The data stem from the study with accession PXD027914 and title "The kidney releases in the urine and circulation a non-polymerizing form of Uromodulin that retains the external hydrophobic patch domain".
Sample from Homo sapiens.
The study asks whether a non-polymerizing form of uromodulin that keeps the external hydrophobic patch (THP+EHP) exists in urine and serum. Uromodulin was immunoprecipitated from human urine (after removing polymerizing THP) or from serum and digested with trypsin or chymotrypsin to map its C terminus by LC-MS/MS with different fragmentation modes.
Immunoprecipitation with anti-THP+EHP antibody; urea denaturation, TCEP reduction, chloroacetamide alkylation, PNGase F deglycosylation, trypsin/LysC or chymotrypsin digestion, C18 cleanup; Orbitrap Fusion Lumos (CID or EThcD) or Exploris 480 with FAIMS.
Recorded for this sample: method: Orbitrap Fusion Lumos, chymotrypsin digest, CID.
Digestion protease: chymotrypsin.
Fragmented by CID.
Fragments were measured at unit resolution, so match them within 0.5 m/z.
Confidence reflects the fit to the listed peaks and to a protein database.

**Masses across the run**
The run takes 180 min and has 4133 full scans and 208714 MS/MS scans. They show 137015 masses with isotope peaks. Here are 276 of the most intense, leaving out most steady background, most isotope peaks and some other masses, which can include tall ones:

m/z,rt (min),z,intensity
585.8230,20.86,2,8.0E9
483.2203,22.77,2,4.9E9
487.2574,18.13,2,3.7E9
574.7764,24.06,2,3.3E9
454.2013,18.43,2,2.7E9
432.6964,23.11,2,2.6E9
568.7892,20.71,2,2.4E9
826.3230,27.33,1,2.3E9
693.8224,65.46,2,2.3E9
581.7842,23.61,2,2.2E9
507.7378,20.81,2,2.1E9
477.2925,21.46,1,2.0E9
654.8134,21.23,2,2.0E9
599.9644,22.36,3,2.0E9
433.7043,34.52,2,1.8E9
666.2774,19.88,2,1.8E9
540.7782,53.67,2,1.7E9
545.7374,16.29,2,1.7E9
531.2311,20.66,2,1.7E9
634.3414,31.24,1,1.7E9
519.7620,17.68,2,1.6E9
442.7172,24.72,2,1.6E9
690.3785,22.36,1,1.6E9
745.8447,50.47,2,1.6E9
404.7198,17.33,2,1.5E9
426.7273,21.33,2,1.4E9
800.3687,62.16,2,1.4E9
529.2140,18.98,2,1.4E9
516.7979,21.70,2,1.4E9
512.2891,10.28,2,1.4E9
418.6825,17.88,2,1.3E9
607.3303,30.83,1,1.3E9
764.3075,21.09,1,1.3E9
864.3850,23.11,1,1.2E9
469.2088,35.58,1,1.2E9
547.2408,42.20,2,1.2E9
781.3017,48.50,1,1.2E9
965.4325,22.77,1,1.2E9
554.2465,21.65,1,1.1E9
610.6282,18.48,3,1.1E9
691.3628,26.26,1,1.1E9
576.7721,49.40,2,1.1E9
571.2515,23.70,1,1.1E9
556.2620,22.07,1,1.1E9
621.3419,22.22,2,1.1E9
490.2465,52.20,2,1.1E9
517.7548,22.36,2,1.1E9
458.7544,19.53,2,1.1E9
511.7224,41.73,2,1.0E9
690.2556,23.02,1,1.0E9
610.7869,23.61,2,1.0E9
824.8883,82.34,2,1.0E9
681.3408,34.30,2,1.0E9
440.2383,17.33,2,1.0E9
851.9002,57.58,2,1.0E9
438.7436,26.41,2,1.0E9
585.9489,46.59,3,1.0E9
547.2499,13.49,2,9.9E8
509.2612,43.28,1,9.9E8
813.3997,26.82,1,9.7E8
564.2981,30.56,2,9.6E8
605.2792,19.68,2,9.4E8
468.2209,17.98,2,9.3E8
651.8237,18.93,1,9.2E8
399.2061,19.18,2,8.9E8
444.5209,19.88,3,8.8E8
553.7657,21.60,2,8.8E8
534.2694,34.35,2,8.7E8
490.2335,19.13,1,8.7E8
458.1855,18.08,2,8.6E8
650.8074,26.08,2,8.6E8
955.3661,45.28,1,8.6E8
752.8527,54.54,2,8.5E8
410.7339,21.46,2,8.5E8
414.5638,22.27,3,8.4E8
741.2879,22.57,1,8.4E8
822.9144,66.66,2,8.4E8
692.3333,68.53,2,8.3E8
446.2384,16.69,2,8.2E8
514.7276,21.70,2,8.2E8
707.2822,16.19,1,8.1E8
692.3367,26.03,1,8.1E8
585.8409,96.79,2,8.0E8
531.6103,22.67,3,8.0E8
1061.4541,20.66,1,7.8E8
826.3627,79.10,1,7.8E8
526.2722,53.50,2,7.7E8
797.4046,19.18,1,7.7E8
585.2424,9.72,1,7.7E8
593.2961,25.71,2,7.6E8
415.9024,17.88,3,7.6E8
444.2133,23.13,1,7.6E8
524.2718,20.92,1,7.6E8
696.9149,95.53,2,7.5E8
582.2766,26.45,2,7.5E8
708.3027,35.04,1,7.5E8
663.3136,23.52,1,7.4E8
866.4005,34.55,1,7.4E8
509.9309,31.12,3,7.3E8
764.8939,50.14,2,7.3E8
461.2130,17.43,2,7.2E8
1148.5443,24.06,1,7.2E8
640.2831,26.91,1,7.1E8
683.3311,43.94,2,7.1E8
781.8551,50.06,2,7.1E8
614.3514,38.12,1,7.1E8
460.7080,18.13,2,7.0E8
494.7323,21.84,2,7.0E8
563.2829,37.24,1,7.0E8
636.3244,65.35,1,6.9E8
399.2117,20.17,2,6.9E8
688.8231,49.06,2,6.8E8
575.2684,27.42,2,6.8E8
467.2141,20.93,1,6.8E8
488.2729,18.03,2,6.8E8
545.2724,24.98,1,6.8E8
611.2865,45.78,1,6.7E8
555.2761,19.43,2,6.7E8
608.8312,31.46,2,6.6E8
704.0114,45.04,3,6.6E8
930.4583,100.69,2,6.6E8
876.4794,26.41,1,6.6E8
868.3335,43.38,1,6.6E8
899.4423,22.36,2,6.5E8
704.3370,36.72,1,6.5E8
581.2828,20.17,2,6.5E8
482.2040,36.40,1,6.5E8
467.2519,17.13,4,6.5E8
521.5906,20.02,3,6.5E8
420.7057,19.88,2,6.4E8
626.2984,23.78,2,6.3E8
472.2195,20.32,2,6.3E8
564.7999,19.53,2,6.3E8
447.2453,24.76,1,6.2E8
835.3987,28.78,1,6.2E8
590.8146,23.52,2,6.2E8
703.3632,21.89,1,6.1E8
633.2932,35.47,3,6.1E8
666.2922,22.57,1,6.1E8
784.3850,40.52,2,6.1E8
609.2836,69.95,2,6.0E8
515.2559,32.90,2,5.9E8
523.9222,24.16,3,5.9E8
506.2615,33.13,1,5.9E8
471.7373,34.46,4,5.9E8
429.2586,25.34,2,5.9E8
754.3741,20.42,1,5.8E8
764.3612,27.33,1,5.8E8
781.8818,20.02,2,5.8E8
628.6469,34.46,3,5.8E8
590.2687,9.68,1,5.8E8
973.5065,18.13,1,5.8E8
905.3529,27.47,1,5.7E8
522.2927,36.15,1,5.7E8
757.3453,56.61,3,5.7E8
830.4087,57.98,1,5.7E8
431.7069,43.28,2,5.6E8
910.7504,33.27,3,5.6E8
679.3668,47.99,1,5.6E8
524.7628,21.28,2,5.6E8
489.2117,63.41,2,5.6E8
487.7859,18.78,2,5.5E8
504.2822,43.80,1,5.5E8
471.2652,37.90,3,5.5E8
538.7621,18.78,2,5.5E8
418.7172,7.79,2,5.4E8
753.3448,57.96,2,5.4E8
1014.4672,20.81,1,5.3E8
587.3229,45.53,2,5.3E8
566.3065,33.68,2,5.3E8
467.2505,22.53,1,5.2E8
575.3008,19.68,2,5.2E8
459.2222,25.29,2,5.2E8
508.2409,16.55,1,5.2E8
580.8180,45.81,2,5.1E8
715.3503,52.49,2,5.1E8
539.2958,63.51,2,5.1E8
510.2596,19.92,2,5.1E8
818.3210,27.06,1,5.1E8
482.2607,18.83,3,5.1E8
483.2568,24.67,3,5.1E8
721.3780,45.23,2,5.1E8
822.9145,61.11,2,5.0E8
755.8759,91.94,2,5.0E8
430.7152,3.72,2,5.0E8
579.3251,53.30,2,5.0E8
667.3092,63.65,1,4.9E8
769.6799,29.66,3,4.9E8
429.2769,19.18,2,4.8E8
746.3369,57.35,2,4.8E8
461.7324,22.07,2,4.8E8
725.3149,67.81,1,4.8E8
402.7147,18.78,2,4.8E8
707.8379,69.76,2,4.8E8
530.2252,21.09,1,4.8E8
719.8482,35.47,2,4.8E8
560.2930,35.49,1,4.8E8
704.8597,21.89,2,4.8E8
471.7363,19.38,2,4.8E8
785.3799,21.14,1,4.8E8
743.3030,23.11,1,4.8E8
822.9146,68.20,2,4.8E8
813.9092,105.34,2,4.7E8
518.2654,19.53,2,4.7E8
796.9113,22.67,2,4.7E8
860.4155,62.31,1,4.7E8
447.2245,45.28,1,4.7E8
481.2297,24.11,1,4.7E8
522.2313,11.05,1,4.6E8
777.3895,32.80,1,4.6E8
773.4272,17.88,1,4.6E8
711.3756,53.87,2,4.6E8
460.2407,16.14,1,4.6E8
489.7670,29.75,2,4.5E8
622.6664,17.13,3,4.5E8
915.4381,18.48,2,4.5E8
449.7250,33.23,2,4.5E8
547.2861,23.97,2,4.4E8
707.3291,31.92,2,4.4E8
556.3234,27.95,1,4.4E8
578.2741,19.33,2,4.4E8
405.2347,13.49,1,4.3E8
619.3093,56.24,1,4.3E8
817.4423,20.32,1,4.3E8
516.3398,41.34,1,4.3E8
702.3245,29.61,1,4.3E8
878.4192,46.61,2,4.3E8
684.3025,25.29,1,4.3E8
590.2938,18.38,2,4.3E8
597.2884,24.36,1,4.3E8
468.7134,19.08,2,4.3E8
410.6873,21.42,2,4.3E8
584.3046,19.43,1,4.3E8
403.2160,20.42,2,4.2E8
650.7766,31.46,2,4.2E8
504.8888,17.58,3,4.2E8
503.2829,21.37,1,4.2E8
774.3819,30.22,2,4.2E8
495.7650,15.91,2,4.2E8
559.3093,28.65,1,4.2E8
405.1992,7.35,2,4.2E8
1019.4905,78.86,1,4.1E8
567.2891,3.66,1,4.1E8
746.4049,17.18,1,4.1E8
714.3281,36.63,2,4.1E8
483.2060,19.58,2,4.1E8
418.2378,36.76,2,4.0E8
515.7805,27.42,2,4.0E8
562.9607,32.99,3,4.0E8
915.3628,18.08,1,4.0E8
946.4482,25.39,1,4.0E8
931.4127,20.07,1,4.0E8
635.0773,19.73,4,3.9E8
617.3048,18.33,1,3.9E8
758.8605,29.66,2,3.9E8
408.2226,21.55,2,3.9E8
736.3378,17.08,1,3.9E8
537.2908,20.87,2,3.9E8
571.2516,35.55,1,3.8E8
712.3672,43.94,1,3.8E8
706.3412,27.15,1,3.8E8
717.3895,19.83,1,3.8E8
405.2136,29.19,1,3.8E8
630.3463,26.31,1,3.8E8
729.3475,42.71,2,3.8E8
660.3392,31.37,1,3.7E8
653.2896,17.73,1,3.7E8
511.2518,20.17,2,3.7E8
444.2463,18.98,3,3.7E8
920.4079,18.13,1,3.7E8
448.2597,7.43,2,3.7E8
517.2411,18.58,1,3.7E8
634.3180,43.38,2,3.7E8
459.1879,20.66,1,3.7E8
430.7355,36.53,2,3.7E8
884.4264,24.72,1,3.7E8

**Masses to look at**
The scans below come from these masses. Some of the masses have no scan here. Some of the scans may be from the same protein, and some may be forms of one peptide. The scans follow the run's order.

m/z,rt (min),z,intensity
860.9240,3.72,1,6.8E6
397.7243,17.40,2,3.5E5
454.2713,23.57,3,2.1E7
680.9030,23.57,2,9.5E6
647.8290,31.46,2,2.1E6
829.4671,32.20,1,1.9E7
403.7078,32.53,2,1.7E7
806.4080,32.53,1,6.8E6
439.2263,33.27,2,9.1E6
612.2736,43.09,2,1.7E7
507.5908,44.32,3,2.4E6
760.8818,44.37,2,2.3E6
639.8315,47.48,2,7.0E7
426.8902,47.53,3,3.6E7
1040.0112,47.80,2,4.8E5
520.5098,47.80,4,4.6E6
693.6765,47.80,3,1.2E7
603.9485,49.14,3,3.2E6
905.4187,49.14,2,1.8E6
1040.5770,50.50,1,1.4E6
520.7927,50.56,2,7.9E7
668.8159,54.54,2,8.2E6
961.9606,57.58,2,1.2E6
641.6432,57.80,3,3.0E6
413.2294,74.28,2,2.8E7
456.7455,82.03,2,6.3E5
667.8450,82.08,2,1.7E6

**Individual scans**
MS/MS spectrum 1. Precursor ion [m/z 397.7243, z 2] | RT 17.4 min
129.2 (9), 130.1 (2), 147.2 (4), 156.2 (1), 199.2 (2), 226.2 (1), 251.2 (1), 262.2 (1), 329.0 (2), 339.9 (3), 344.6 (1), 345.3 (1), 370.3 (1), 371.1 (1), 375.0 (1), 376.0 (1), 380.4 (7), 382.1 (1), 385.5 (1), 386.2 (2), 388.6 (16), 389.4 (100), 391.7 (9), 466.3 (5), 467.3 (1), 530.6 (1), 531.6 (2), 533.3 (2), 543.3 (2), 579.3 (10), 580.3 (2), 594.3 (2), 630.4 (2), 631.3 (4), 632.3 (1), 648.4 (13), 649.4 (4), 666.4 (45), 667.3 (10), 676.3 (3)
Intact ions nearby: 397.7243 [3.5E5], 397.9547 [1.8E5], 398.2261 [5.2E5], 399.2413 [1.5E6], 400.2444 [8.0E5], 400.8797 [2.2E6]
Candidate: KSLGFDK (confidence 0.99)
Protein: Uromodulin (UMOD, P07911)
Peak assignments: 147.2 -> y1, 466.3 -> y4, 579.3 -> y5, 666.4 -> y6, 648.4 -> b6, 129.2 -> y1-H2O, 631.3 -> b6-NH3, 388.6 -> parent-H2O^2+, 467.3 -> y4 iso1, 580.3 -> y5 iso1, 632.3 -> b6-NH3 iso1, 667.3 -> y6 iso1

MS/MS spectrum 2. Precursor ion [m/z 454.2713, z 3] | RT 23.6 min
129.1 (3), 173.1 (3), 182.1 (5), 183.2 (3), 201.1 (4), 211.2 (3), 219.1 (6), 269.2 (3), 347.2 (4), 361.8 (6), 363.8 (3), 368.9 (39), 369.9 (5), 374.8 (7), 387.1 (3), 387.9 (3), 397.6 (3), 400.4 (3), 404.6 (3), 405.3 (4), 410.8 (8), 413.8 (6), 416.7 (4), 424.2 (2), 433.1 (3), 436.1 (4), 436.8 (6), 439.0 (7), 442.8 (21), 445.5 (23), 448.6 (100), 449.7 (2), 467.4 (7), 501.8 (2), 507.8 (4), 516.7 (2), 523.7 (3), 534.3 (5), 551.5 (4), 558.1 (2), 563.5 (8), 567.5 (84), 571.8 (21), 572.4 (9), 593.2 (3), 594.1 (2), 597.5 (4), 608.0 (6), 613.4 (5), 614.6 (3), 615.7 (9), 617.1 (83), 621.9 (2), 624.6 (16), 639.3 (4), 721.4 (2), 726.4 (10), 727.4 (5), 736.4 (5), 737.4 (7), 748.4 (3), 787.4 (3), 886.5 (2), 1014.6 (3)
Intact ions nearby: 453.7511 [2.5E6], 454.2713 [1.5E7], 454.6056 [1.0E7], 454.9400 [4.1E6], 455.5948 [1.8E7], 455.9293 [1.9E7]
Candidate: KVSLGKC(+57.02)QLKSL (confidence 0.99)
Protein: Uromodulin (UMOD, P07911)
Peak assignments: 219.1 -> y2, 347.2 -> y3, 748.4 -> y6, 374.8 -> y6^2+, 567.5 -> y10^2+, 617.1 -> y11^2+, 613.4 -> b6, 1014.6 -> b9, 507.8 -> b9^2+, 571.8 -> b10^2+, 615.7 -> b11^2+, 201.1 -> y2-H2O, 211.2 -> b2-NH3, 448.6 -> parent-H2O^3+

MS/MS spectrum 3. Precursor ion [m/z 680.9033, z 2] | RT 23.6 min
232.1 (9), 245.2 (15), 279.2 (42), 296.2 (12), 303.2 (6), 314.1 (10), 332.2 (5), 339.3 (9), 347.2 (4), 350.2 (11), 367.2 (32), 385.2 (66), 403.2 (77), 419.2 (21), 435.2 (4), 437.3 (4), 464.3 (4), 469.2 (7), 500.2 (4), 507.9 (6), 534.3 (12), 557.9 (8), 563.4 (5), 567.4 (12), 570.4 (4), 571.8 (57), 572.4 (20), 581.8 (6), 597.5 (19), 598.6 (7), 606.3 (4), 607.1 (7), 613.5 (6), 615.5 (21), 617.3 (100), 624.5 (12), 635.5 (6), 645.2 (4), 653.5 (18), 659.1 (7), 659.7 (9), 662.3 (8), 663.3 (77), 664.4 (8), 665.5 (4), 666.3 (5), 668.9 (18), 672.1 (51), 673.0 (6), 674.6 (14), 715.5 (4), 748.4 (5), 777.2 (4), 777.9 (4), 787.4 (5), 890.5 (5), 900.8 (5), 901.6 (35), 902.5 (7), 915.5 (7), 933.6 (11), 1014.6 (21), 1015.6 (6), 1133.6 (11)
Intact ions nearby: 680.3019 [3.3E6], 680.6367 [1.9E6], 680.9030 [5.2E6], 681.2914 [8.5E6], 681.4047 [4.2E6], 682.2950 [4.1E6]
The same neutral mass as scan 2, at another charge and at about the same time. Shared peaks include scan 2's b6, b9, b10^2+, b11^2+, y3, y6, y10^2+ and y11^2+.
Candidate: KVSLGKC(+57.02)QLKSL (confidence 0.99)
Protein: Uromodulin (UMOD, P07911)
Peak assignments: 347.2 -> y3, 748.4 -> y6, 933.6 -> y8, 1133.6 -> y10, 567.4 -> y10^2+, 617.3 -> y11^2+, 613.5 -> b6, 901.6 -> b8, 1014.6 -> b9, 571.8 -> b10^2+, 615.5 -> b11^2+, 570.4 -> y5-H2O, 915.5 -> y8-H2O, 672.1 -> parent-H2O^2+, 902.5 -> b8 iso1, 1015.6 -> b9 iso1

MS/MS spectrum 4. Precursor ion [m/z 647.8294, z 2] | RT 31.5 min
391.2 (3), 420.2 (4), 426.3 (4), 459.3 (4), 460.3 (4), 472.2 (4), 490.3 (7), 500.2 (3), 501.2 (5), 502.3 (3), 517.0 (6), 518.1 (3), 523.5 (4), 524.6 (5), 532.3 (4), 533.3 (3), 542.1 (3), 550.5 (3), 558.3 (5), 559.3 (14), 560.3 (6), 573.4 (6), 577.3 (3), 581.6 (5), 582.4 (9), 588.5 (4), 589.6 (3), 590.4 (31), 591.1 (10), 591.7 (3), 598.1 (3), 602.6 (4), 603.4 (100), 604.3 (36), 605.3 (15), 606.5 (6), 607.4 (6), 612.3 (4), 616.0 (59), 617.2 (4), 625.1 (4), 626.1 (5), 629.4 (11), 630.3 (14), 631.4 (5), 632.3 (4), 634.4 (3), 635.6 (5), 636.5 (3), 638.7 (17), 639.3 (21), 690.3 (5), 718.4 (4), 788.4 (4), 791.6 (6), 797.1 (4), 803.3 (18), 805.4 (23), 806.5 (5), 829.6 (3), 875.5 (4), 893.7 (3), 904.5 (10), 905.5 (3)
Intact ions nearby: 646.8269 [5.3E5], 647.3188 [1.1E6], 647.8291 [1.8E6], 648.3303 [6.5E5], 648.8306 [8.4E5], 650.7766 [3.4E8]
Candidate: DM(+15.99)KVSLGKC(+57.02)QL (confidence 0.99)
Protein: Uromodulin (UMOD, P07911)
Peak assignments: 420.2 -> y3, 718.4 -> y6, 805.4 -> y7, 904.5 -> y8, 590.4 -> y10^2+, 391.2 -> b3, 490.3 -> b4, 577.3 -> b5, 690.3 -> b6, 875.5 -> b8, 582.4 -> b10^2+, 472.2 -> b4-H2O, 559.3 -> b5-H2O, 638.7 -> parent-H2O^2+, 806.5 -> y7 iso1, 905.5 -> y8 iso1

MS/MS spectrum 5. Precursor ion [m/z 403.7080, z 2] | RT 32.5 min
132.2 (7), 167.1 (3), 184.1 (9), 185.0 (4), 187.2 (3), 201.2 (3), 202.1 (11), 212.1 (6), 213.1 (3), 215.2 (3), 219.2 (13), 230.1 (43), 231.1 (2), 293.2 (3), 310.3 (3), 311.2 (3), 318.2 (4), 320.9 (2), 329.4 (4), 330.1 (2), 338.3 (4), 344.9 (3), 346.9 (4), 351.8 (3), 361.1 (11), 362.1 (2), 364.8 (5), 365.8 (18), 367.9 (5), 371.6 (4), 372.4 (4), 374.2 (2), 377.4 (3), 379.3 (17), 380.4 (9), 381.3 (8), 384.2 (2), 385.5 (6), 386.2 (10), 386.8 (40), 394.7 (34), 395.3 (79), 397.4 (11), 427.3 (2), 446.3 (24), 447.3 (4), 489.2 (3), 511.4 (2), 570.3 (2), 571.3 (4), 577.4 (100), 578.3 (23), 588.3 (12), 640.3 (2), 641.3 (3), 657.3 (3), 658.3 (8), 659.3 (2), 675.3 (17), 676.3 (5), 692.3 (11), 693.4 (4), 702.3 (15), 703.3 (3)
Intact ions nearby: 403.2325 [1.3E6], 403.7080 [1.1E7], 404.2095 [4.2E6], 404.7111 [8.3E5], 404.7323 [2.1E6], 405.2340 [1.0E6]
Candidate: NDMKVSL (confidence 0.99)
Protein: Uromodulin (UMOD, P07911)
Peak assignments: 132.2 -> y1, 219.2 -> y2, 318.2 -> y3, 446.3 -> y4, 577.4 -> y5, 692.3 -> y6, 230.1 -> b2, 361.1 -> b3, 489.2 -> b4, 588.3 -> b5, 675.3 -> b6, 201.2 -> y2-H2O, 212.1 -> b2-H2O, 570.3 -> b5-H2O, 571.3 -> b5-NH3, 657.3 -> b6-H2O, 658.3 -> b6-NH3, 202.1 -> a2, 394.7 -> parent-H2O^2+, 362.1 -> b3 iso1, 447.3 -> y4 iso1, 578.3 -> y5 iso1, 659.3 -> b6-NH3 iso1, 676.3 -> b6 iso1, 693.4 -> y6 iso1

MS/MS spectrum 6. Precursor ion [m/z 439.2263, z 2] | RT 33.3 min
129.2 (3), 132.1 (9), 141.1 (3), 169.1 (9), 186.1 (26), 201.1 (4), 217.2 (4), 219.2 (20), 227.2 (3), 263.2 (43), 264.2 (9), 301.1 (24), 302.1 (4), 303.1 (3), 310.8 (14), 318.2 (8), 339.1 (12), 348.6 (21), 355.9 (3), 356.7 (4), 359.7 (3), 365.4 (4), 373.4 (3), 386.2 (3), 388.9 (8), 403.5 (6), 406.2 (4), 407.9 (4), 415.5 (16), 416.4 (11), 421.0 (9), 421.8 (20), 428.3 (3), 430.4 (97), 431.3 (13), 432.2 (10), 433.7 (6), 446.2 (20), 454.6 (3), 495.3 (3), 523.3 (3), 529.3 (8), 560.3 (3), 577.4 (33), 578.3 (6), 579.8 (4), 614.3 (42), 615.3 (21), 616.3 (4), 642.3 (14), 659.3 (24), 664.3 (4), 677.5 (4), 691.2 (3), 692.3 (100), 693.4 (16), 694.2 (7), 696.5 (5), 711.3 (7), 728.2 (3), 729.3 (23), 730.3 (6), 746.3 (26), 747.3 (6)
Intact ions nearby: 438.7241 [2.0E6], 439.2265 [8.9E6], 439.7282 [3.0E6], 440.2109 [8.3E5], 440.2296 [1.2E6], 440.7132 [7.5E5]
Relative to scan 5, the neutral mass is about 71.04 Da heavier. The peaks in common include that scan's y1, y2, y3, y4, y5 and y6. Moved by the same mass: that scan's b2 to 301.1 (b3 here), b3 to 432.2 (b4 here), b5 to 659.3 (b6 here), b6 to 746.3 (b7 here).
Candidate: ANDMKVSL (confidence 0.99)
Protein: Uromodulin (UMOD, P07911)
Peak assignments: 132.1 -> y1, 219.2 -> y2, 318.2 -> y3, 446.2 -> y4, 577.4 -> y5, 692.3 -> y6, 186.1 -> b2, 301.1 -> b3, 432.2 -> b4, 659.3 -> b6, 746.3 -> b7, 201.1 -> y2-H2O, 428.3 -> y4-H2O, 169.1 -> b2-NH3, 642.3 -> b6-NH3, 729.3 -> b7-NH3, 430.4 -> parent-H2O^2+, 578.3 -> y5 iso1, 693.4 -> y6 iso1, 730.3 -> b7-NH3 iso1, 747.3 -> b7 iso1

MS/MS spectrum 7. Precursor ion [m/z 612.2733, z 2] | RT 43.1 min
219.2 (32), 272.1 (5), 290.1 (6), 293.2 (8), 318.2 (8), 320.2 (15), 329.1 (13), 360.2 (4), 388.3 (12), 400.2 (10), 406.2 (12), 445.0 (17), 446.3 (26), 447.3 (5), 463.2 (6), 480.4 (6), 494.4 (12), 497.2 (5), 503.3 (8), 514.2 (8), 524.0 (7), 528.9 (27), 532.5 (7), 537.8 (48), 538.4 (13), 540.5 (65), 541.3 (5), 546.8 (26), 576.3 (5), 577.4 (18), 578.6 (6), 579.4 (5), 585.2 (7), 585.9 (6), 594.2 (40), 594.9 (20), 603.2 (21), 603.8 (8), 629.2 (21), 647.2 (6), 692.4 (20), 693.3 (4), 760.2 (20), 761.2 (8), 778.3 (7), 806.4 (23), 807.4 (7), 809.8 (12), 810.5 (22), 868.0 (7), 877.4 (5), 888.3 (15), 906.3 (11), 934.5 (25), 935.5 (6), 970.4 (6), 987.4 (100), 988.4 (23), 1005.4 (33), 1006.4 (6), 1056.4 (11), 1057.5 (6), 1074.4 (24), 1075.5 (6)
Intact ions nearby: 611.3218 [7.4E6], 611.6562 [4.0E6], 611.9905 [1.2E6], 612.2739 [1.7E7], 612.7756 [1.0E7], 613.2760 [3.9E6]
Against scan 6, this peptide measures about 346.09 Da heavier. The peaks in common include that scan's y2, y3, y4, y5 and y6. Moved by the same mass: that scan's b3 to 647.2 (b6 here), b4 to 778.3 (b7 here), b6 to 1005.4 (b9 here).
Candidate: EC(+57.02)GANDMKVSL (confidence 0.99)
Protein: Uromodulin (UMOD, P07911)
Peak assignments: 219.2 -> y2, 318.2 -> y3, 446.3 -> y4, 577.4 -> y5, 692.4 -> y6, 806.4 -> y7, 877.4 -> y8, 934.5 -> y9, 290.1 -> b2, 647.2 -> b6, 778.3 -> b7, 906.3 -> b8, 1005.4 -> b9, 546.8 -> b10^2+, 272.1 -> b2-H2O, 329.1 -> b3-H2O, 400.2 -> b4-H2O, 514.2 -> b5-H2O, 629.2 -> b6-H2O, 760.2 -> b7-H2O, 888.3 -> b8-H2O, 987.4 -> b9-H2O, 1074.4 -> b10-H2O, 537.8 -> b10-H2O^2+, 603.2 -> parent-H2O^2+, 447.3 -> y4 iso1, 693.3 -> y6 iso1, 807.4 -> y7 iso1, 935.5 -> y9 iso1, 1006.4 -> b9 iso1

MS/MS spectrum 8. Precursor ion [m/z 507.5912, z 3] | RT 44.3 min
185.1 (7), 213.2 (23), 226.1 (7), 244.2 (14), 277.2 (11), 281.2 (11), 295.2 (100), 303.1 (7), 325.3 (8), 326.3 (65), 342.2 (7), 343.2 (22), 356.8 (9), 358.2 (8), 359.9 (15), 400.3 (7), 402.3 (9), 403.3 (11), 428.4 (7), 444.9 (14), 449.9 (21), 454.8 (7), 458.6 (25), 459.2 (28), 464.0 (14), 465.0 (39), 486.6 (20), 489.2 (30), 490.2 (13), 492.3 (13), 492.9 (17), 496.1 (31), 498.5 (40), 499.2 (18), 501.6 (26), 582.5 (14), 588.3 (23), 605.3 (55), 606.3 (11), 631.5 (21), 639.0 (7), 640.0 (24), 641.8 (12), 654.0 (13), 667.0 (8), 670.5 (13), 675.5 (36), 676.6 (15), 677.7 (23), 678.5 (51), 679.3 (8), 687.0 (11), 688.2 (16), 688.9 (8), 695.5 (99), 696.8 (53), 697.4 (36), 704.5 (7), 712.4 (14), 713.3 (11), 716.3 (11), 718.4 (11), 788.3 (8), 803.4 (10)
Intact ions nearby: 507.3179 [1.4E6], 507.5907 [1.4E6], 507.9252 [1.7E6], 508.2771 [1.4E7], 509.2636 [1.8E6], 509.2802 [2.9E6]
Against scan 4, this peptide measures about 226.11 Da heavier. The peaks in common include scan 4's y6. Moved by the same mass, divided by the ion's charge: scan 4's b4 to 716.3 (b7 here), b5 to 803.4 (b8 here), b10^2+ to 695.5 (b13^2+ here).
Candidate: GANDMKVSLGKC(+57.02)QL (confidence 0.99)
Protein: Uromodulin (UMOD, P07911)
Peak assignments: 605.3 -> y5, 303.1 -> y5^2+, 718.4 -> y6, 359.9 -> y6^2+, 582.5 -> y10^2+, 640.0 -> y11^2+, 696.8 -> y12^2+, 465.0 -> y12^3+, 358.2 -> b4, 489.2 -> b5, 716.3 -> b7, 803.4 -> b8, 458.6 -> b9^2+, 695.5 -> b13^2+, 588.3 -> y5-NH3, 788.3 -> y7-NH3, 226.1 -> b3-NH3, 449.9 -> b9-H2O^2+, 490.2 -> b5 iso1, 606.3 -> y5 iso1

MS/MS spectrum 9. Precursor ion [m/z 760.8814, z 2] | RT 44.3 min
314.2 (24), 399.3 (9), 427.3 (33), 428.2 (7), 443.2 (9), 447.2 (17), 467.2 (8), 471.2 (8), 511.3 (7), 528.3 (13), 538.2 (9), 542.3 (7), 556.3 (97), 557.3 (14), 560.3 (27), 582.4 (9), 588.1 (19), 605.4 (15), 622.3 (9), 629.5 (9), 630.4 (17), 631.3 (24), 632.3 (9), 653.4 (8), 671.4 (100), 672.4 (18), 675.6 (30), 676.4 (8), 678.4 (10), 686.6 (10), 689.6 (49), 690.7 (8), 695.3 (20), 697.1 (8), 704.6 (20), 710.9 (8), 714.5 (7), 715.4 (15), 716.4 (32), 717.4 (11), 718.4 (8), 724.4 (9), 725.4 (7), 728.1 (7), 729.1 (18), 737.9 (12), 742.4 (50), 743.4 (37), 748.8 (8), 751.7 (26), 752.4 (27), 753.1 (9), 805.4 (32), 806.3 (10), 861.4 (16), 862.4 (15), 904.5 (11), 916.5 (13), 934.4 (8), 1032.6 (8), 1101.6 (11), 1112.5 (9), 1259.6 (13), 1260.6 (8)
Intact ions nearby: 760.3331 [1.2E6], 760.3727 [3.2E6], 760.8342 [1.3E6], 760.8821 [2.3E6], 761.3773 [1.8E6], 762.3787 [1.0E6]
Same neutral mass as scan 8, at another charge and at about the same time. Recurring here: scan 8's b7, y5, y10^2+ and y12^2+.
Candidate: GANDMKVSLGKC(+57.02)QL (confidence 0.99)
Protein: Uromodulin (UMOD, P07911)
Peak assignments: 605.4 -> y5, 805.4 -> y7, 904.5 -> y8, 1032.6 -> y9, 582.4 -> y10^2+, 697.1 -> y12^2+, 716.4 -> b7, 916.5 -> b9, 1101.6 -> b11, 471.2 -> b5-H2O, 717.4 -> b7 iso1, 806.3 -> y7 iso1

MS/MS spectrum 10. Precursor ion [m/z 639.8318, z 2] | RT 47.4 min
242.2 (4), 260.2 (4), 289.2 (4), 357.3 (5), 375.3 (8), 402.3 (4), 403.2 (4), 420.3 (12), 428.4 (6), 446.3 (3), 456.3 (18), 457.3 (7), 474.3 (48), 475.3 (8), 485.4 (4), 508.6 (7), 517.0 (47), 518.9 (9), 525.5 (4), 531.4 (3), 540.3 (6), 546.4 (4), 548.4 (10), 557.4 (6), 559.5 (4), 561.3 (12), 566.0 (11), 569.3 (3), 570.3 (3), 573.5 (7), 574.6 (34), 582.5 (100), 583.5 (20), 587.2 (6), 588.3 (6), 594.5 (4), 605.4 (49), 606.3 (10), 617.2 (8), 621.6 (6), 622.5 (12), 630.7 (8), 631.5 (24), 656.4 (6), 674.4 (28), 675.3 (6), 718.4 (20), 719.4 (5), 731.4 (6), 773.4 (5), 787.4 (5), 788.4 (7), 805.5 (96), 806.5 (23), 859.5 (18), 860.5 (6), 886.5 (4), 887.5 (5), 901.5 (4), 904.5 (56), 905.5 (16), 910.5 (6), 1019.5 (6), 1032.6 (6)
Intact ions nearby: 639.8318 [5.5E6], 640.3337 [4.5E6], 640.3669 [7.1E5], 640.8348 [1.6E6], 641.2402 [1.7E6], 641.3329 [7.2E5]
Against scan 4, the neutral mass is about 16.00 Da lighter. Recurring here: scan 4's y3, y6, y7 and y8. Moved by the same mass: that scan's b3 to 375.3, b4 to 474.3, b5 to 561.3, b6 to 674.4, b8 to 859.5.
Candidate: DMKVSLGKC(+57.02)QL (confidence 0.99)
Protein: Uromodulin (UMOD, P07911)
Peak assignments: 260.2 -> y2, 420.3 -> y3, 548.4 -> y4, 605.4 -> y5, 718.4 -> y6, 805.5 -> y7, 904.5 -> y8, 1032.6 -> y9, 517.0 -> y9^2+, 582.5 -> y10^2+, 375.3 -> b3, 474.3 -> b4, 561.3 -> b5, 674.4 -> b6, 731.4 -> b7, 859.5 -> b8, 1019.5 -> b9, 574.6 -> b10^2+, 242.2 -> y2-H2O, 402.3 -> y3-H2O, 531.4 -> y4-NH3, 787.4 -> y7-H2O, 788.4 -> y7-NH3, 886.5 -> y8-H2O, 887.5 -> y8-NH3, 357.3 -> b3-H2O, 456.3 -> b4-H2O, 656.4 -> b6-H2O, 446.3 -> a4, 630.7 -> parent-H2O^2+, 475.3 -> b4 iso1, 606.3 -> y5 iso1, 675.3 -> b6 iso1, 719.4 -> y6 iso1, 806.5 -> y7 iso1, 860.5 -> b8 iso1, 905.5 -> y8 iso1

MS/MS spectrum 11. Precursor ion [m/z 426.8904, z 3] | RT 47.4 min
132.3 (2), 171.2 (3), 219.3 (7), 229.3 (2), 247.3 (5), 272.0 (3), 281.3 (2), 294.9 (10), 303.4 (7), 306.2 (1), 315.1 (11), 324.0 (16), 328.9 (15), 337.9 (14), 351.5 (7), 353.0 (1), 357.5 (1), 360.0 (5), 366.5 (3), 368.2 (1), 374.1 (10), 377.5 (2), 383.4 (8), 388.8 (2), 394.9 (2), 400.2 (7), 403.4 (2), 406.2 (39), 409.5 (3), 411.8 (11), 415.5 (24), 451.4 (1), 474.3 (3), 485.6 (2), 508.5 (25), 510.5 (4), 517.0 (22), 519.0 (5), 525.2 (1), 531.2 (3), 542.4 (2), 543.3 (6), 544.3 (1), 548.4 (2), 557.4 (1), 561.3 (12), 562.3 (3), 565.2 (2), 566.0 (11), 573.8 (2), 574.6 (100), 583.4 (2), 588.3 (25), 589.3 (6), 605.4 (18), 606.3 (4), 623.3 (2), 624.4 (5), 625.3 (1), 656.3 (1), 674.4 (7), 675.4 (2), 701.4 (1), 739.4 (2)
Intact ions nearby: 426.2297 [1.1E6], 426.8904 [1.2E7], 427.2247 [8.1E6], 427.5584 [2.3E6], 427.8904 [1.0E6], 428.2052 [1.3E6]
The same neutral mass as scan 10, at another charge and at about the same time. The peaks in common include scan 10's b4, b5, b6, b10^2+, y4, y5 and y9^2+.
Candidate: DMKVSLGKC(+57.02)QL (confidence 0.99)
Protein: Uromodulin (UMOD, P07911)
Peak assignments: 132.3 -> y1, 548.4 -> y4, 605.4 -> y5, 303.4 -> y5^2+, 360.0 -> y6^2+, 517.0 -> y9^2+, 247.3 -> b2, 474.3 -> b4, 561.3 -> b5, 674.4 -> b6, 337.9 -> b6^2+, 510.5 -> b9^2+, 574.6 -> b10^2+, 383.4 -> b10^3+, 588.3 -> y5-NH3, 543.3 -> b5-H2O, 328.9 -> b6-H2O^2+, 544.3 -> b5-H2O iso1, 562.3 -> b5 iso1, 589.3 -> y5-NH3 iso1, 606.3 -> y5 iso1, 675.4 -> b6 iso1

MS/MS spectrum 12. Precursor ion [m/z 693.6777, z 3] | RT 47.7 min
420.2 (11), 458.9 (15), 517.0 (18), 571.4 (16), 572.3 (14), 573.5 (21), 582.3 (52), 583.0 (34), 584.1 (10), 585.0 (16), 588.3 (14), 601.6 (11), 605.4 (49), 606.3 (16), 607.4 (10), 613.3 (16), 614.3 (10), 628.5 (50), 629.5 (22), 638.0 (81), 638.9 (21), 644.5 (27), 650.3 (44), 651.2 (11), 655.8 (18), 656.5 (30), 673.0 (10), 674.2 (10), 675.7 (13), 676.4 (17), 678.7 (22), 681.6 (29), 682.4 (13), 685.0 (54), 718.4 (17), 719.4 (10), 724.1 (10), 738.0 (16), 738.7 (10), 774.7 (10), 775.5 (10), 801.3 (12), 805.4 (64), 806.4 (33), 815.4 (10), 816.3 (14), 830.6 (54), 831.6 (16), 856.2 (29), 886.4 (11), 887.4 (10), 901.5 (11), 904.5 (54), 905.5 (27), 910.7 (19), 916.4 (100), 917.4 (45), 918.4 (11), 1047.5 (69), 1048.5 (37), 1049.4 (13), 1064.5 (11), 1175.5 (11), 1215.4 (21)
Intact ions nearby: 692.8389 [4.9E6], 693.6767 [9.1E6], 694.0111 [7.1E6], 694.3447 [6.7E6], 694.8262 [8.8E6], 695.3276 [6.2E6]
Against scan 8, this peptide measures about 558.26 Da heavier. The peaks in common include that scan's y5, y6 and y10^2+. Shifted by that mass, divided by the ion's charge: that scan's b4 to 916.4 (b8 here), b5 to 1047.5 (b9 here), b9^2+ to 738.0 (b13^2+ here).
Candidate: RLEC(+57.02)GANDMKVSLGKC(+57.02)QL (confidence 0.99)
Protein: Uromodulin (UMOD, P07911)
Peak assignments: 420.2 -> y3, 605.4 -> y5, 718.4 -> y6, 805.4 -> y7, 904.5 -> y8, 517.0 -> y9^2+, 582.3 -> y10^2+, 801.3 -> b7, 916.4 -> b8, 1047.5 -> b9, 1175.5 -> b10, 638.0 -> b11^2+, 681.6 -> b12^2+, 738.0 -> b13^2+, 830.6 -> b15^2+, 910.7 -> b16^2+, 650.3 -> b17^3+, 901.5 -> b16-H2O^2+, 606.3 -> y5 iso1, 719.4 -> y6 iso1, 806.4 -> y7 iso1, 917.4 -> b8 iso1, 1048.5 -> b9 iso1

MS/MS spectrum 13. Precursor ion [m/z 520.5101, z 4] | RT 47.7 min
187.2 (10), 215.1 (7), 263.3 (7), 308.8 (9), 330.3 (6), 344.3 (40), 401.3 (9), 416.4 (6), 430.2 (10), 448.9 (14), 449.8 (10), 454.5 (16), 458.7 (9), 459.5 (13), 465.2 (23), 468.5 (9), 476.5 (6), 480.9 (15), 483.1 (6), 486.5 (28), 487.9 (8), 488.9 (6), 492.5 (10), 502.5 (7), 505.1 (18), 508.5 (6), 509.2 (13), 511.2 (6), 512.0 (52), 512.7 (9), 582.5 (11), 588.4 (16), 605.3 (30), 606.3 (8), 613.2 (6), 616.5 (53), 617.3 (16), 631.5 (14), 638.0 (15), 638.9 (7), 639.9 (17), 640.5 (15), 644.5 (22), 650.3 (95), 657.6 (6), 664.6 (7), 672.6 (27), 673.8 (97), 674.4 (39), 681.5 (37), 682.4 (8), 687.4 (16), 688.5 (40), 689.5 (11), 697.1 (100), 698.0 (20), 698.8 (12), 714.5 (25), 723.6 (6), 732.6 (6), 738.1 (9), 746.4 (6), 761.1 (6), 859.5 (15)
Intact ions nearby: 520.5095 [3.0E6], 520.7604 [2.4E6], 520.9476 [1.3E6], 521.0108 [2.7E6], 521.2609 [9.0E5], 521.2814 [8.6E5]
The same neutral mass as scan 12, in a different charge state and at about the same time. Recurring here: that scan's b11^2+, b12^2+, b13^2+, b17^3+, y5 and y10^2+.
Candidate: RLEC(+57.02)GANDMKVSLGKC(+57.02)QL (confidence 0.99)
Protein: Uromodulin (UMOD, P07911)
Peak assignments: 605.3 -> y5, 582.5 -> y10^2+, 639.9 -> y11^2+, 697.1 -> y12^2+, 465.2 -> y12^3+, 732.6 -> y13^2+, 761.1 -> y14^2+, 616.5 -> b5, 308.8 -> b5^2+, 687.4 -> b6, 344.3 -> b6^2+, 401.3 -> b7^2+, 458.7 -> b8^2+, 638.0 -> b11^2+, 681.5 -> b12^2+, 738.1 -> b13^2+, 492.5 -> b13^3+, 650.3 -> b17^3+, 672.6 -> b12-H2O^2+, 606.3 -> y5 iso1, 617.3 -> b5 iso1

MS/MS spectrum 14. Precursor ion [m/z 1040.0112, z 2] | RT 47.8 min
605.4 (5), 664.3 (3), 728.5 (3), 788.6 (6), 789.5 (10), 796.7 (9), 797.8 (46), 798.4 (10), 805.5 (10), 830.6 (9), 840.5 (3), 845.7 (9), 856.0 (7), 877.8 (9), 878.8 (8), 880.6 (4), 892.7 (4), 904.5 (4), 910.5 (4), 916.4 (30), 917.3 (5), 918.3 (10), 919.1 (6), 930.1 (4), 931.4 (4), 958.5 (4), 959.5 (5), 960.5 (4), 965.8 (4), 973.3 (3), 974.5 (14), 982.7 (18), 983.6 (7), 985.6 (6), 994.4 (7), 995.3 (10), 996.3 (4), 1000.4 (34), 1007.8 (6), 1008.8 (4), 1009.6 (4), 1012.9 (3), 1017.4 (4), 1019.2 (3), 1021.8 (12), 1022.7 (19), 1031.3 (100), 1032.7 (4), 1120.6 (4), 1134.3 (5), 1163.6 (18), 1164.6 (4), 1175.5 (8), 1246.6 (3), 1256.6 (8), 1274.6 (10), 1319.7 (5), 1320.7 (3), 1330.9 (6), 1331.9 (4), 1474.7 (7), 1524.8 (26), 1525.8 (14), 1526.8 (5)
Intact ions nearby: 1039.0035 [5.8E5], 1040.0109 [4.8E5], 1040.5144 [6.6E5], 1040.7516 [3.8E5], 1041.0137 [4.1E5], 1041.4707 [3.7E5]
Same neutral mass as scan 12, at another charge and at about the same time. Shared peaks include that scan's b8, b10, b15^2+, y5, y7 and y8.
Candidate: RLEC(+57.02)GANDMKVSLGKC(+57.02)QL (confidence 0.99)
Protein: Uromodulin (UMOD, P07911)
Peak assignments: 605.4 -> y5, 805.5 -> y7, 904.5 -> y8, 1032.7 -> y9, 1163.6 -> y10, 916.4 -> b8, 1175.5 -> b10, 1274.6 -> b11, 1474.7 -> b13, 830.6 -> b15^2+, 974.5 -> b17^2+, 1256.6 -> b11-H2O, 1246.6 -> a11, 1031.3 -> parent-H2O^2+, 917.3 -> b8 iso1, 1164.6 -> y10 iso1

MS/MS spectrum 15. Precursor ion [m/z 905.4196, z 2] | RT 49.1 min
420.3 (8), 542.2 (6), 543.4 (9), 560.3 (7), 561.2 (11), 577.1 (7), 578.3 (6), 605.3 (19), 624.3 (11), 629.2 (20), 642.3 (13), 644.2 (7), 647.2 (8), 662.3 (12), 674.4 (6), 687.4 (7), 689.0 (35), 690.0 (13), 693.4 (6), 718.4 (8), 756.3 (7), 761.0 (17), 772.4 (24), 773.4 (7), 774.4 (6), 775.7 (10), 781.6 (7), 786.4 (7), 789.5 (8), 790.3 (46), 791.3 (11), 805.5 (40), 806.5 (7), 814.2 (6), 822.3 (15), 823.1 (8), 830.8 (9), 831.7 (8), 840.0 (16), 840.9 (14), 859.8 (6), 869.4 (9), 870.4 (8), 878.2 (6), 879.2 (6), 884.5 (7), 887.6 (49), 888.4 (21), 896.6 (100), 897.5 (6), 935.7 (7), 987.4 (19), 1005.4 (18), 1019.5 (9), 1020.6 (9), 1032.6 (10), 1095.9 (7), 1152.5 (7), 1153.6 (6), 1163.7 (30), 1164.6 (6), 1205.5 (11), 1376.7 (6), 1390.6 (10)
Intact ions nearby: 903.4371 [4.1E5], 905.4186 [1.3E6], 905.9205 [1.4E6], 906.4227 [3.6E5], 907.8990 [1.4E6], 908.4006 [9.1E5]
Against scan 14, this peptide measures about 269.18 Da lighter. Shared peaks include that scan's y5, y7, y9 and y10. Shifted by that mass, divided by the ion's charge: that scan's b8 to 647.2 (b6 here), b11 to 1005.4 (b9 here), b13 to 1205.5 (b11 here), b17^2+ to 840.0 (b15^2+ here).
Candidate: EC(+57.02)GANDMKVSLGKC(+57.02)QL (confidence 0.99)
Protein: Uromodulin (UMOD, P07911)
Peak assignments: 420.3 -> y3, 605.3 -> y5, 718.4 -> y6, 805.5 -> y7, 1032.6 -> y9, 1163.7 -> y10, 761.0 -> y14^2+, 647.2 -> b6, 1005.4 -> b9, 1205.5 -> b11, 1390.6 -> b13, 840.0 -> b15^2+, 629.2 -> b6-H2O, 987.4 -> b9-H2O, 896.6 -> parent-H2O^2+, 806.5 -> y7 iso1, 1164.6 -> y10 iso1

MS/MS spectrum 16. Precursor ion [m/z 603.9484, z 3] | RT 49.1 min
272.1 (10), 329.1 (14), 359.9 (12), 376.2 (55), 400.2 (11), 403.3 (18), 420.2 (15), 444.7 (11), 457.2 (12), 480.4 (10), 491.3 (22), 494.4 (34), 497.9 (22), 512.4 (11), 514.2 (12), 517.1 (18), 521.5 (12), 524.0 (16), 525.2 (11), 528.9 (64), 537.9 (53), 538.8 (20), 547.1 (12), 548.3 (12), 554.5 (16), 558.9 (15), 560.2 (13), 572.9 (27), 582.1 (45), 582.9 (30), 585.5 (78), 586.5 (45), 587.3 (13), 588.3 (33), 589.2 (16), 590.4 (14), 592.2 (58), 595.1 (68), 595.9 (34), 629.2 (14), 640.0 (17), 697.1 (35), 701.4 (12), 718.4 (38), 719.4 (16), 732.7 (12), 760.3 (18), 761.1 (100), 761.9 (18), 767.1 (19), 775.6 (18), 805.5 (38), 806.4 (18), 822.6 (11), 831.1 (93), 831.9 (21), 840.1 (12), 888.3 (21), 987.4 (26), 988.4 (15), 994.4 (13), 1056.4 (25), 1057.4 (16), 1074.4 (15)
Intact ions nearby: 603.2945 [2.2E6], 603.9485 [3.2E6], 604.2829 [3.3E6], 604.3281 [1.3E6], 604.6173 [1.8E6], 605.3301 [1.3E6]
Same neutral mass as scan 15, in a different charge state and at about the same time. Recurring here: scan 15's b15^2+, y3, y6, y7 and y14^2+.
Candidate: EC(+57.02)GANDMKVSLGKC(+57.02)QL (confidence 0.99)
Protein: Uromodulin (UMOD, P07911)
Peak assignments: 420.2 -> y3, 548.3 -> y4, 718.4 -> y6, 359.9 -> y6^2+, 805.5 -> y7, 517.1 -> y9^2+, 582.1 -> y10^2+, 640.0 -> y11^2+, 697.1 -> y12^2+, 732.7 -> y13^2+, 761.1 -> y14^2+, 840.1 -> b15^2+, 701.4 -> y6-NH3, 272.1 -> b2-H2O, 329.1 -> b3-H2O, 400.2 -> b4-H2O, 514.2 -> b5-H2O, 629.2 -> b6-H2O, 760.3 -> b7-H2O, 494.4 -> b9-H2O^2+, 537.9 -> b10-H2O^2+, 831.1 -> b15-H2O^2+, 719.4 -> y6 iso1, 806.4 -> y7 iso1

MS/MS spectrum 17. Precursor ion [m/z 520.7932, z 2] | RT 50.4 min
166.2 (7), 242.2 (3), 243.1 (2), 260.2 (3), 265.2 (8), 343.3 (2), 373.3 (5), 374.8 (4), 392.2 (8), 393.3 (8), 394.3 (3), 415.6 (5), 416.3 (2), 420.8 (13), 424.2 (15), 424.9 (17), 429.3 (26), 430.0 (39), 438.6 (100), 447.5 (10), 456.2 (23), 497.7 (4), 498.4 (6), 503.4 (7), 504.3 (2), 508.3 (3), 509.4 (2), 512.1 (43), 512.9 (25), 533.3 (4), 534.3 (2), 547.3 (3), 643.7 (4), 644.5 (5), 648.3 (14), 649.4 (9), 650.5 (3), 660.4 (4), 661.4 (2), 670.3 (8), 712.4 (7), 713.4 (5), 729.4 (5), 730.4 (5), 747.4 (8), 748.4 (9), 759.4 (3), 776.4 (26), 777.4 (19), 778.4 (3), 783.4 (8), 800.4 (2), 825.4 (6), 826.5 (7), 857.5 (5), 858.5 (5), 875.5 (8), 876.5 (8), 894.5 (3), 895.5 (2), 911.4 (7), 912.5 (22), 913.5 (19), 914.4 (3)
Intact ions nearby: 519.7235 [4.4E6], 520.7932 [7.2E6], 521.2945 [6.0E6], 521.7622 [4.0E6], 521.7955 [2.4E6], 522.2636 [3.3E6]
Relative to scan 1, the neutral mass is about 246.14 Da heavier. Recurring here: scan 1's b6. Shifted by that mass: that scan's y1 to 393.3 (y3 here), y4 to 712.4 (y6 here), y5 to 825.4 (y7 here), y6 to 912.5 (y8 here).
Candidate: KSLGFDKVF (confidence 0.99)
Protein: Uromodulin (UMOD, P07911)
Peak assignments: 166.2 -> y1, 265.2 -> y2, 393.3 -> y3, 508.3 -> y4, 712.4 -> y6, 825.4 -> y7, 912.5 -> y8, 533.3 -> b5, 648.3 -> b6, 776.4 -> b7, 875.5 -> b8, 438.6 -> b8^2+, 894.5 -> y8-H2O, 759.4 -> b7-NH3, 857.5 -> b8-H2O, 748.4 -> a7, 512.1 -> parent-H2O^2+, 394.3 -> y3 iso1

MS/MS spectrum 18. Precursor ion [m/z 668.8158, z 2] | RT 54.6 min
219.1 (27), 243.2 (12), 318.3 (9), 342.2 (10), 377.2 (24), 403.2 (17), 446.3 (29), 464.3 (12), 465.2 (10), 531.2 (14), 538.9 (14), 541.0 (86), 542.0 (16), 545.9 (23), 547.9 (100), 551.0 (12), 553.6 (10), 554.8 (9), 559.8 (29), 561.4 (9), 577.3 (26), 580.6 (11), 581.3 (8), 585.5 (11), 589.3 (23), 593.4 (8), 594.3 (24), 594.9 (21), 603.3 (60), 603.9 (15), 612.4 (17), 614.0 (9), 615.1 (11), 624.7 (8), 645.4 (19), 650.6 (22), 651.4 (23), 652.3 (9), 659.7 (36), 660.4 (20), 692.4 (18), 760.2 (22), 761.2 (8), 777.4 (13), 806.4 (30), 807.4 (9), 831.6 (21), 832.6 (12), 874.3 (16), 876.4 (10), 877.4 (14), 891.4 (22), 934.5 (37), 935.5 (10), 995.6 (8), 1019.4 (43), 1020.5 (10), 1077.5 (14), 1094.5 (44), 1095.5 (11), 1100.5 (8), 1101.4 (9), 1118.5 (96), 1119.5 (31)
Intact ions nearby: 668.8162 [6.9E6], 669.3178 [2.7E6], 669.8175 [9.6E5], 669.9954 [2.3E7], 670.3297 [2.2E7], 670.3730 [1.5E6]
Against scan 7, this peptide measures about 113.09 Da heavier. Recurring here: scan 7's y2, y3, y4, y5, y6, y7, y8 and y9. Shifted by that mass: scan 7's b2 to 403.2 (b3 here), b6 to 760.2 (b7 here), b7 to 891.4 (b8 here), b8 to 1019.4 (b9 here), b9 to 1118.5 (b10 here).
Candidate: LEC(+57.02)GANDMKVSL (confidence 0.99)
Protein: Uromodulin (UMOD, P07911)
Peak assignments: 219.1 -> y2, 318.3 -> y3, 446.3 -> y4, 577.3 -> y5, 692.4 -> y6, 806.4 -> y7, 877.4 -> y8, 934.5 -> y9, 1094.5 -> y10, 547.9 -> y10^2+, 612.4 -> y11^2+, 243.2 -> b2, 403.2 -> b3, 531.2 -> b5, 645.4 -> b6, 760.2 -> b7, 891.4 -> b8, 1019.4 -> b9, 1118.5 -> b10, 1077.5 -> y10-NH3, 874.3 -> b8-NH3, 1100.5 -> b10-H2O, 1101.4 -> b10-NH3, 603.3 -> b11^2+ or y11-H2O^2+, 659.7 -> parent-H2O^2+, 761.2 -> b7 iso1, 807.4 -> y7 iso1, 935.5 -> y9 iso1, 1020.5 -> b9 iso1, 1095.5 -> y10 iso1, 1119.5 -> b10 iso1

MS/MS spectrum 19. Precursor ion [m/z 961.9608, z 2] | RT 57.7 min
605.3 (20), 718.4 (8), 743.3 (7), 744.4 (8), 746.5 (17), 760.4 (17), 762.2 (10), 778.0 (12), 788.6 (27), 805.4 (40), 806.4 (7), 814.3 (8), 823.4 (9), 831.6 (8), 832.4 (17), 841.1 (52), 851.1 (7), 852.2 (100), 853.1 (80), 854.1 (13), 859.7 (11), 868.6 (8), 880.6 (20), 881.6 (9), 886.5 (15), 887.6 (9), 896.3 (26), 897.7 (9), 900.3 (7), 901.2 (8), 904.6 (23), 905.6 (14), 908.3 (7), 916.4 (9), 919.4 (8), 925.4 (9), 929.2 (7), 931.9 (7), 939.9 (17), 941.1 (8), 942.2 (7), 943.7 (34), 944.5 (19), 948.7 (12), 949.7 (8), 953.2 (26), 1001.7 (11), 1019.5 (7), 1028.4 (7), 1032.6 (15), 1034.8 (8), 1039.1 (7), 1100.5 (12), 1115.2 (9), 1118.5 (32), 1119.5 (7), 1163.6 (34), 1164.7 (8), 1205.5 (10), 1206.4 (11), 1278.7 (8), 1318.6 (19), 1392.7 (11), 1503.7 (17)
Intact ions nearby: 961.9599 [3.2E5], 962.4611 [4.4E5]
Compared with scan 15, the neutral mass is about 113.08 Da heavier. The peaks in common include that scan's y5, y6, y7, y9 and y10. Shifted by that mass: scan 15's b6 to 760.4 (b7 here), b9 to 1118.5 (b10 here), b11 to 1318.6 (b12 here), b13 to 1503.7 (b14 here).
Candidate: LEC(+57.02)GANDMKVSLGKC(+57.02)QL (confidence 0.99)
Protein: Uromodulin (UMOD, P07911)
Peak assignments: 605.3 -> y5, 718.4 -> y6, 805.4 -> y7, 904.6 -> y8, 1032.6 -> y9, 1163.6 -> y10, 1278.7 -> y11, 1392.7 -> y12, 841.1 -> y15^2+, 760.4 -> b7, 1019.5 -> b9, 1118.5 -> b10, 1205.5 -> b11, 1318.6 -> b12, 1503.7 -> b14, 886.5 -> y8-H2O, 743.3 -> b7-NH3, 1100.5 -> b10-H2O, 953.2 -> parent-H2O^2+, 806.4 -> y7 iso1, 887.6 -> y8-H2O iso1, 1119.5 -> b10 iso1, 1164.7 -> y10 iso1

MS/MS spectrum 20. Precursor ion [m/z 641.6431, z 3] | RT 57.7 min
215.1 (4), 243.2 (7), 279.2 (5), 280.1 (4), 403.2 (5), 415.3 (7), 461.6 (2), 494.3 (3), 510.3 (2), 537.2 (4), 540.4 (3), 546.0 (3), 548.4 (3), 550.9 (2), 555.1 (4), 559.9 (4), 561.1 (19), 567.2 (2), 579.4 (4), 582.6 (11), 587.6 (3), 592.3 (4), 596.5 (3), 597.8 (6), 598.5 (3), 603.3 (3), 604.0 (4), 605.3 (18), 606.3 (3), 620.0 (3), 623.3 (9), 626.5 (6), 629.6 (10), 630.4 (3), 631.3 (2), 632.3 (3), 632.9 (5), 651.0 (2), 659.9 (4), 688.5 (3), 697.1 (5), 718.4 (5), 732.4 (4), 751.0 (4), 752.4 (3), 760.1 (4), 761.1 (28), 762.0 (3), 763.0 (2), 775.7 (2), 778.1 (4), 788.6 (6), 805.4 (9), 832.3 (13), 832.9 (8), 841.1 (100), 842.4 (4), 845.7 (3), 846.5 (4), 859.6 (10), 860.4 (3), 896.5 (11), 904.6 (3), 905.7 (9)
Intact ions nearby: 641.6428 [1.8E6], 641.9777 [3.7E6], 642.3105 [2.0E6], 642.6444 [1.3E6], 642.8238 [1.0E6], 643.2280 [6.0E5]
Same neutral mass as scan 19, in a different charge state and at about the same time. Shared peaks include that scan's y5, y6, y7, y8 and y15^2+.
Candidate: LEC(+57.02)GANDMKVSLGKC(+57.02)QL (confidence 0.99)
Protein: Uromodulin (UMOD, P07911)
Peak assignments: 548.4 -> y4, 605.3 -> y5, 718.4 -> y6, 805.4 -> y7, 904.6 -> y8, 582.6 -> y10^2+, 761.1 -> y14^2+, 841.1 -> y15^2+, 561.1 -> y15^3+, 905.7 -> y16^2+, 215.1 -> a2, 896.5 -> b16^2+ or y16-H2O^2+, 606.3 -> y5 iso1

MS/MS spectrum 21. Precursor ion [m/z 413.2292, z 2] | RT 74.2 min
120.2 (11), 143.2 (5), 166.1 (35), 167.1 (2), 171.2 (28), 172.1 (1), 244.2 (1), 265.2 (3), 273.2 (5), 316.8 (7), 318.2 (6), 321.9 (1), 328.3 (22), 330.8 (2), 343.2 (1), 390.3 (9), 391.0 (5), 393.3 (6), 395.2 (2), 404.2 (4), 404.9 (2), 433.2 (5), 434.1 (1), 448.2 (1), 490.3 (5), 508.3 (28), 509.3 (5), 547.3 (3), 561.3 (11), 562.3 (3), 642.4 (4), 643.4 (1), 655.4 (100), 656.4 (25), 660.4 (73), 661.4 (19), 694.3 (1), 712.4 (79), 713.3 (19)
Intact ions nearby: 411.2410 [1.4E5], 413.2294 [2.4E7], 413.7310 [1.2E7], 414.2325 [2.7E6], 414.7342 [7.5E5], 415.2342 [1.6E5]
Compared with scan 17, this peptide measures about 215.13 Da lighter. The peaks in common include scan 17's y1, y2, y3, y4 and y6. Shifted by that mass: scan 17's b5 to 318.2 (b3 here), b6 to 433.2 (b4 here), b7 to 561.3 (b5 here), b8 to 660.4 (b6 here).
Candidate: LGFDKVF (confidence 0.99)
Protein: Uromodulin (UMOD, P07911)
Peak assignments: 166.1 -> y1, 265.2 -> y2, 393.3 -> y3, 508.3 -> y4, 655.4 -> y5, 328.3 -> y5^2+, 712.4 -> y6, 171.2 -> b2, 318.2 -> b3, 433.2 -> b4, 561.3 -> b5, 660.4 -> b6, 490.3 -> y4-H2O, 694.3 -> y6-H2O, 642.4 -> b6-H2O, 143.2 -> a2, 404.2 -> parent-H2O^2+, 120.2 -> F immonium, 434.1 -> b4 iso1, 509.3 -> y4 iso1, 562.3 -> b5 iso1, 656.4 -> y5 iso1, 661.4 -> b6 iso1, 713.3 -> y6 iso1

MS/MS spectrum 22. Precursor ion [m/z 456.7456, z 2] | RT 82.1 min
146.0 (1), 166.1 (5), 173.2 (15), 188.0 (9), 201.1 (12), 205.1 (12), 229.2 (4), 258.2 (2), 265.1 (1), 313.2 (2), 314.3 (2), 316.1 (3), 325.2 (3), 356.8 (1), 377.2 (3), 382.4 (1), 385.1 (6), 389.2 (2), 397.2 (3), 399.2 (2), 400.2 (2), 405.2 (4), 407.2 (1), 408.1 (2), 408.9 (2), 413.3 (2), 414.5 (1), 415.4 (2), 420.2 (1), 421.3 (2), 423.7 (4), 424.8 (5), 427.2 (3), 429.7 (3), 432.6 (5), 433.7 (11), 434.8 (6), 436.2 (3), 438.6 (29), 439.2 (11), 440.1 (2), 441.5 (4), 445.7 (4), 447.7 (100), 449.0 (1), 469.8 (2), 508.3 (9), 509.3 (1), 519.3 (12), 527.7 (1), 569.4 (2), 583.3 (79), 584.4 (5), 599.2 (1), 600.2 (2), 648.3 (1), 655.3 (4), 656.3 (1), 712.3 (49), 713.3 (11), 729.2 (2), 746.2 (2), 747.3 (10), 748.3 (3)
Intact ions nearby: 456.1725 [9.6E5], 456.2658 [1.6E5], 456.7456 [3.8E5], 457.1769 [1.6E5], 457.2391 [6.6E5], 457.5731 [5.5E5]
Compared with scan 21, this peptide measures about 87.03 Da heavier. Shared peaks include scan 21's y1, y4, y5 and y6. Shifted by that mass: that scan's b2 to 258.2 (b3 here), b3 to 405.2 (b4 here), b6 to 747.3 (b7 here).
Candidate: SLGFDKVF (confidence 0.99)
Protein: Uromodulin (UMOD, P07911)
Peak assignments: 166.1 -> y1, 508.3 -> y4, 655.3 -> y5, 712.3 -> y6, 413.3 -> y7^2+, 201.1 -> b2, 258.2 -> b3, 405.2 -> b4, 747.3 -> b7, 173.2 -> a2, 377.2 -> a4, 447.7 -> parent-H2O^2+, 509.3 -> y4 iso1, 656.3 -> y5 iso1, 713.3 -> y6 iso1, 748.3 -> b7 iso1

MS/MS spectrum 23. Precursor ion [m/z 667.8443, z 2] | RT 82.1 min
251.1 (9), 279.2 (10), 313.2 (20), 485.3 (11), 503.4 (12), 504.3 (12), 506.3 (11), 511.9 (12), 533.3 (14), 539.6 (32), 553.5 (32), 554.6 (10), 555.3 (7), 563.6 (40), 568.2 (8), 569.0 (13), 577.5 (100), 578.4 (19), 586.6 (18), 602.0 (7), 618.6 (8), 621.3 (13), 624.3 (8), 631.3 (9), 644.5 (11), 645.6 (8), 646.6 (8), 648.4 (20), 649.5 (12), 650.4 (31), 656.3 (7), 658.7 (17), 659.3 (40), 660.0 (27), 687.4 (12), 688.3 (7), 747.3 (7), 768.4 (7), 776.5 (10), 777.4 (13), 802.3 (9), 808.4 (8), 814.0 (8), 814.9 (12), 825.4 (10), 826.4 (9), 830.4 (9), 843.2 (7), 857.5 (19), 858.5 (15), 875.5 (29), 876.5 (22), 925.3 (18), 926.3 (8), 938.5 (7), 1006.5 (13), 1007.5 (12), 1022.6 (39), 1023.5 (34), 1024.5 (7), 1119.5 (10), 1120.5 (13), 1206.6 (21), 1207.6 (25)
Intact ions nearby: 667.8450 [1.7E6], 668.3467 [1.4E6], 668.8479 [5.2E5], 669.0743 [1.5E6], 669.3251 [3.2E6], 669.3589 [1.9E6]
Against scan 17, the neutral mass is about 294.10 Da heavier. Recurring here: scan 17's b5, b6, b7 and b8. Moved by the same mass: that scan's y3 to 687.4 (y5 here), y4 to 802.3 (y6 here), y6 to 1006.5 (y8 here), y7 to 1119.5 (y9 here), y8 to 1206.6 (y10 here).
Candidate: KSLGFDKVFMY (confidence 0.99)
Protein: Uromodulin (UMOD, P07911)
Peak assignments: 313.2 -> y2, 687.4 -> y5, 802.3 -> y6, 1006.5 -> y8, 1119.5 -> y9, 1206.6 -> y10, 533.3 -> b5, 648.4 -> b6, 776.5 -> b7, 875.5 -> b8, 1022.6 -> b9, 511.9 -> b9^2+, 577.5 -> b10^2+, 631.3 -> b6-NH3, 857.5 -> b8-H2O, 659.3 -> parent-H2O^2+

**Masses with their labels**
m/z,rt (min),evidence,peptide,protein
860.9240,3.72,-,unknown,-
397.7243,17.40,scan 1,KSLGFDK,UMOD
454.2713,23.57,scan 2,KVSLGKC(+57.02)QLKSL,UMOD
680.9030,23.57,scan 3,KVSLGKC(+57.02)QLKSL,UMOD
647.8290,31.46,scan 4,DM(+15.99)KVSLGKC(+57.02)QL,UMOD
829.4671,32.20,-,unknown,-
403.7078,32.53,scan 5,NDMKVSL,UMOD
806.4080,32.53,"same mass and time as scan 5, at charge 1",NDMKVSL,UMOD
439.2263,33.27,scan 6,ANDMKVSL,UMOD
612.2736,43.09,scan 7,EC(+57.02)GANDMKVSL,UMOD
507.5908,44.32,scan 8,GANDMKVSLGKC(+57.02)QL,UMOD
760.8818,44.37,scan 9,GANDMKVSLGKC(+57.02)QL,UMOD
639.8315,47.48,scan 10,DMKVSLGKC(+57.02)QL,UMOD
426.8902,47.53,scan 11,DMKVSLGKC(+57.02)QL,UMOD
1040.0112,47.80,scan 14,RLEC(+57.02)GANDMKVSLGKC(+57.02)QL,UMOD
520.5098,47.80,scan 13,RLEC(+57.02)GANDMKVSLGKC(+57.02)QL,UMOD
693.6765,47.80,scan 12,RLEC(+57.02)GANDMKVSLGKC(+57.02)QL,UMOD
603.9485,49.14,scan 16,EC(+57.02)GANDMKVSLGKC(+57.02)QL,UMOD
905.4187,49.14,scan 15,EC(+57.02)GANDMKVSLGKC(+57.02)QL,UMOD
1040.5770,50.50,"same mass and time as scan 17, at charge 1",KSLGFDKVF,UMOD
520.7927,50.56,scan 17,KSLGFDKVF,UMOD
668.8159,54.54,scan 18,LEC(+57.02)GANDMKVSL,UMOD
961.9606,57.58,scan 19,LEC(+57.02)GANDMKVSLGKC(+57.02)QL,UMOD
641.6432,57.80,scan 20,LEC(+57.02)GANDMKVSLGKC(+57.02)QL,UMOD
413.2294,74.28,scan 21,LGFDKVF,UMOD
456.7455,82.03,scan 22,SLGFDKVF,UMOD
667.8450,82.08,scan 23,KSLGFDKVFMY,UMOD

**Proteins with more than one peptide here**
- Scans 1, 2, 3, 4, 5, 6, 7, 8, 9, 10, 11, 12, 13, 14, 15, 16, 17, 18, 19, 20, 21, 22 and 23: 15 peptides of Uromodulin (UMOD, P07911). These scans cover residues 332-360 of its 640 residues.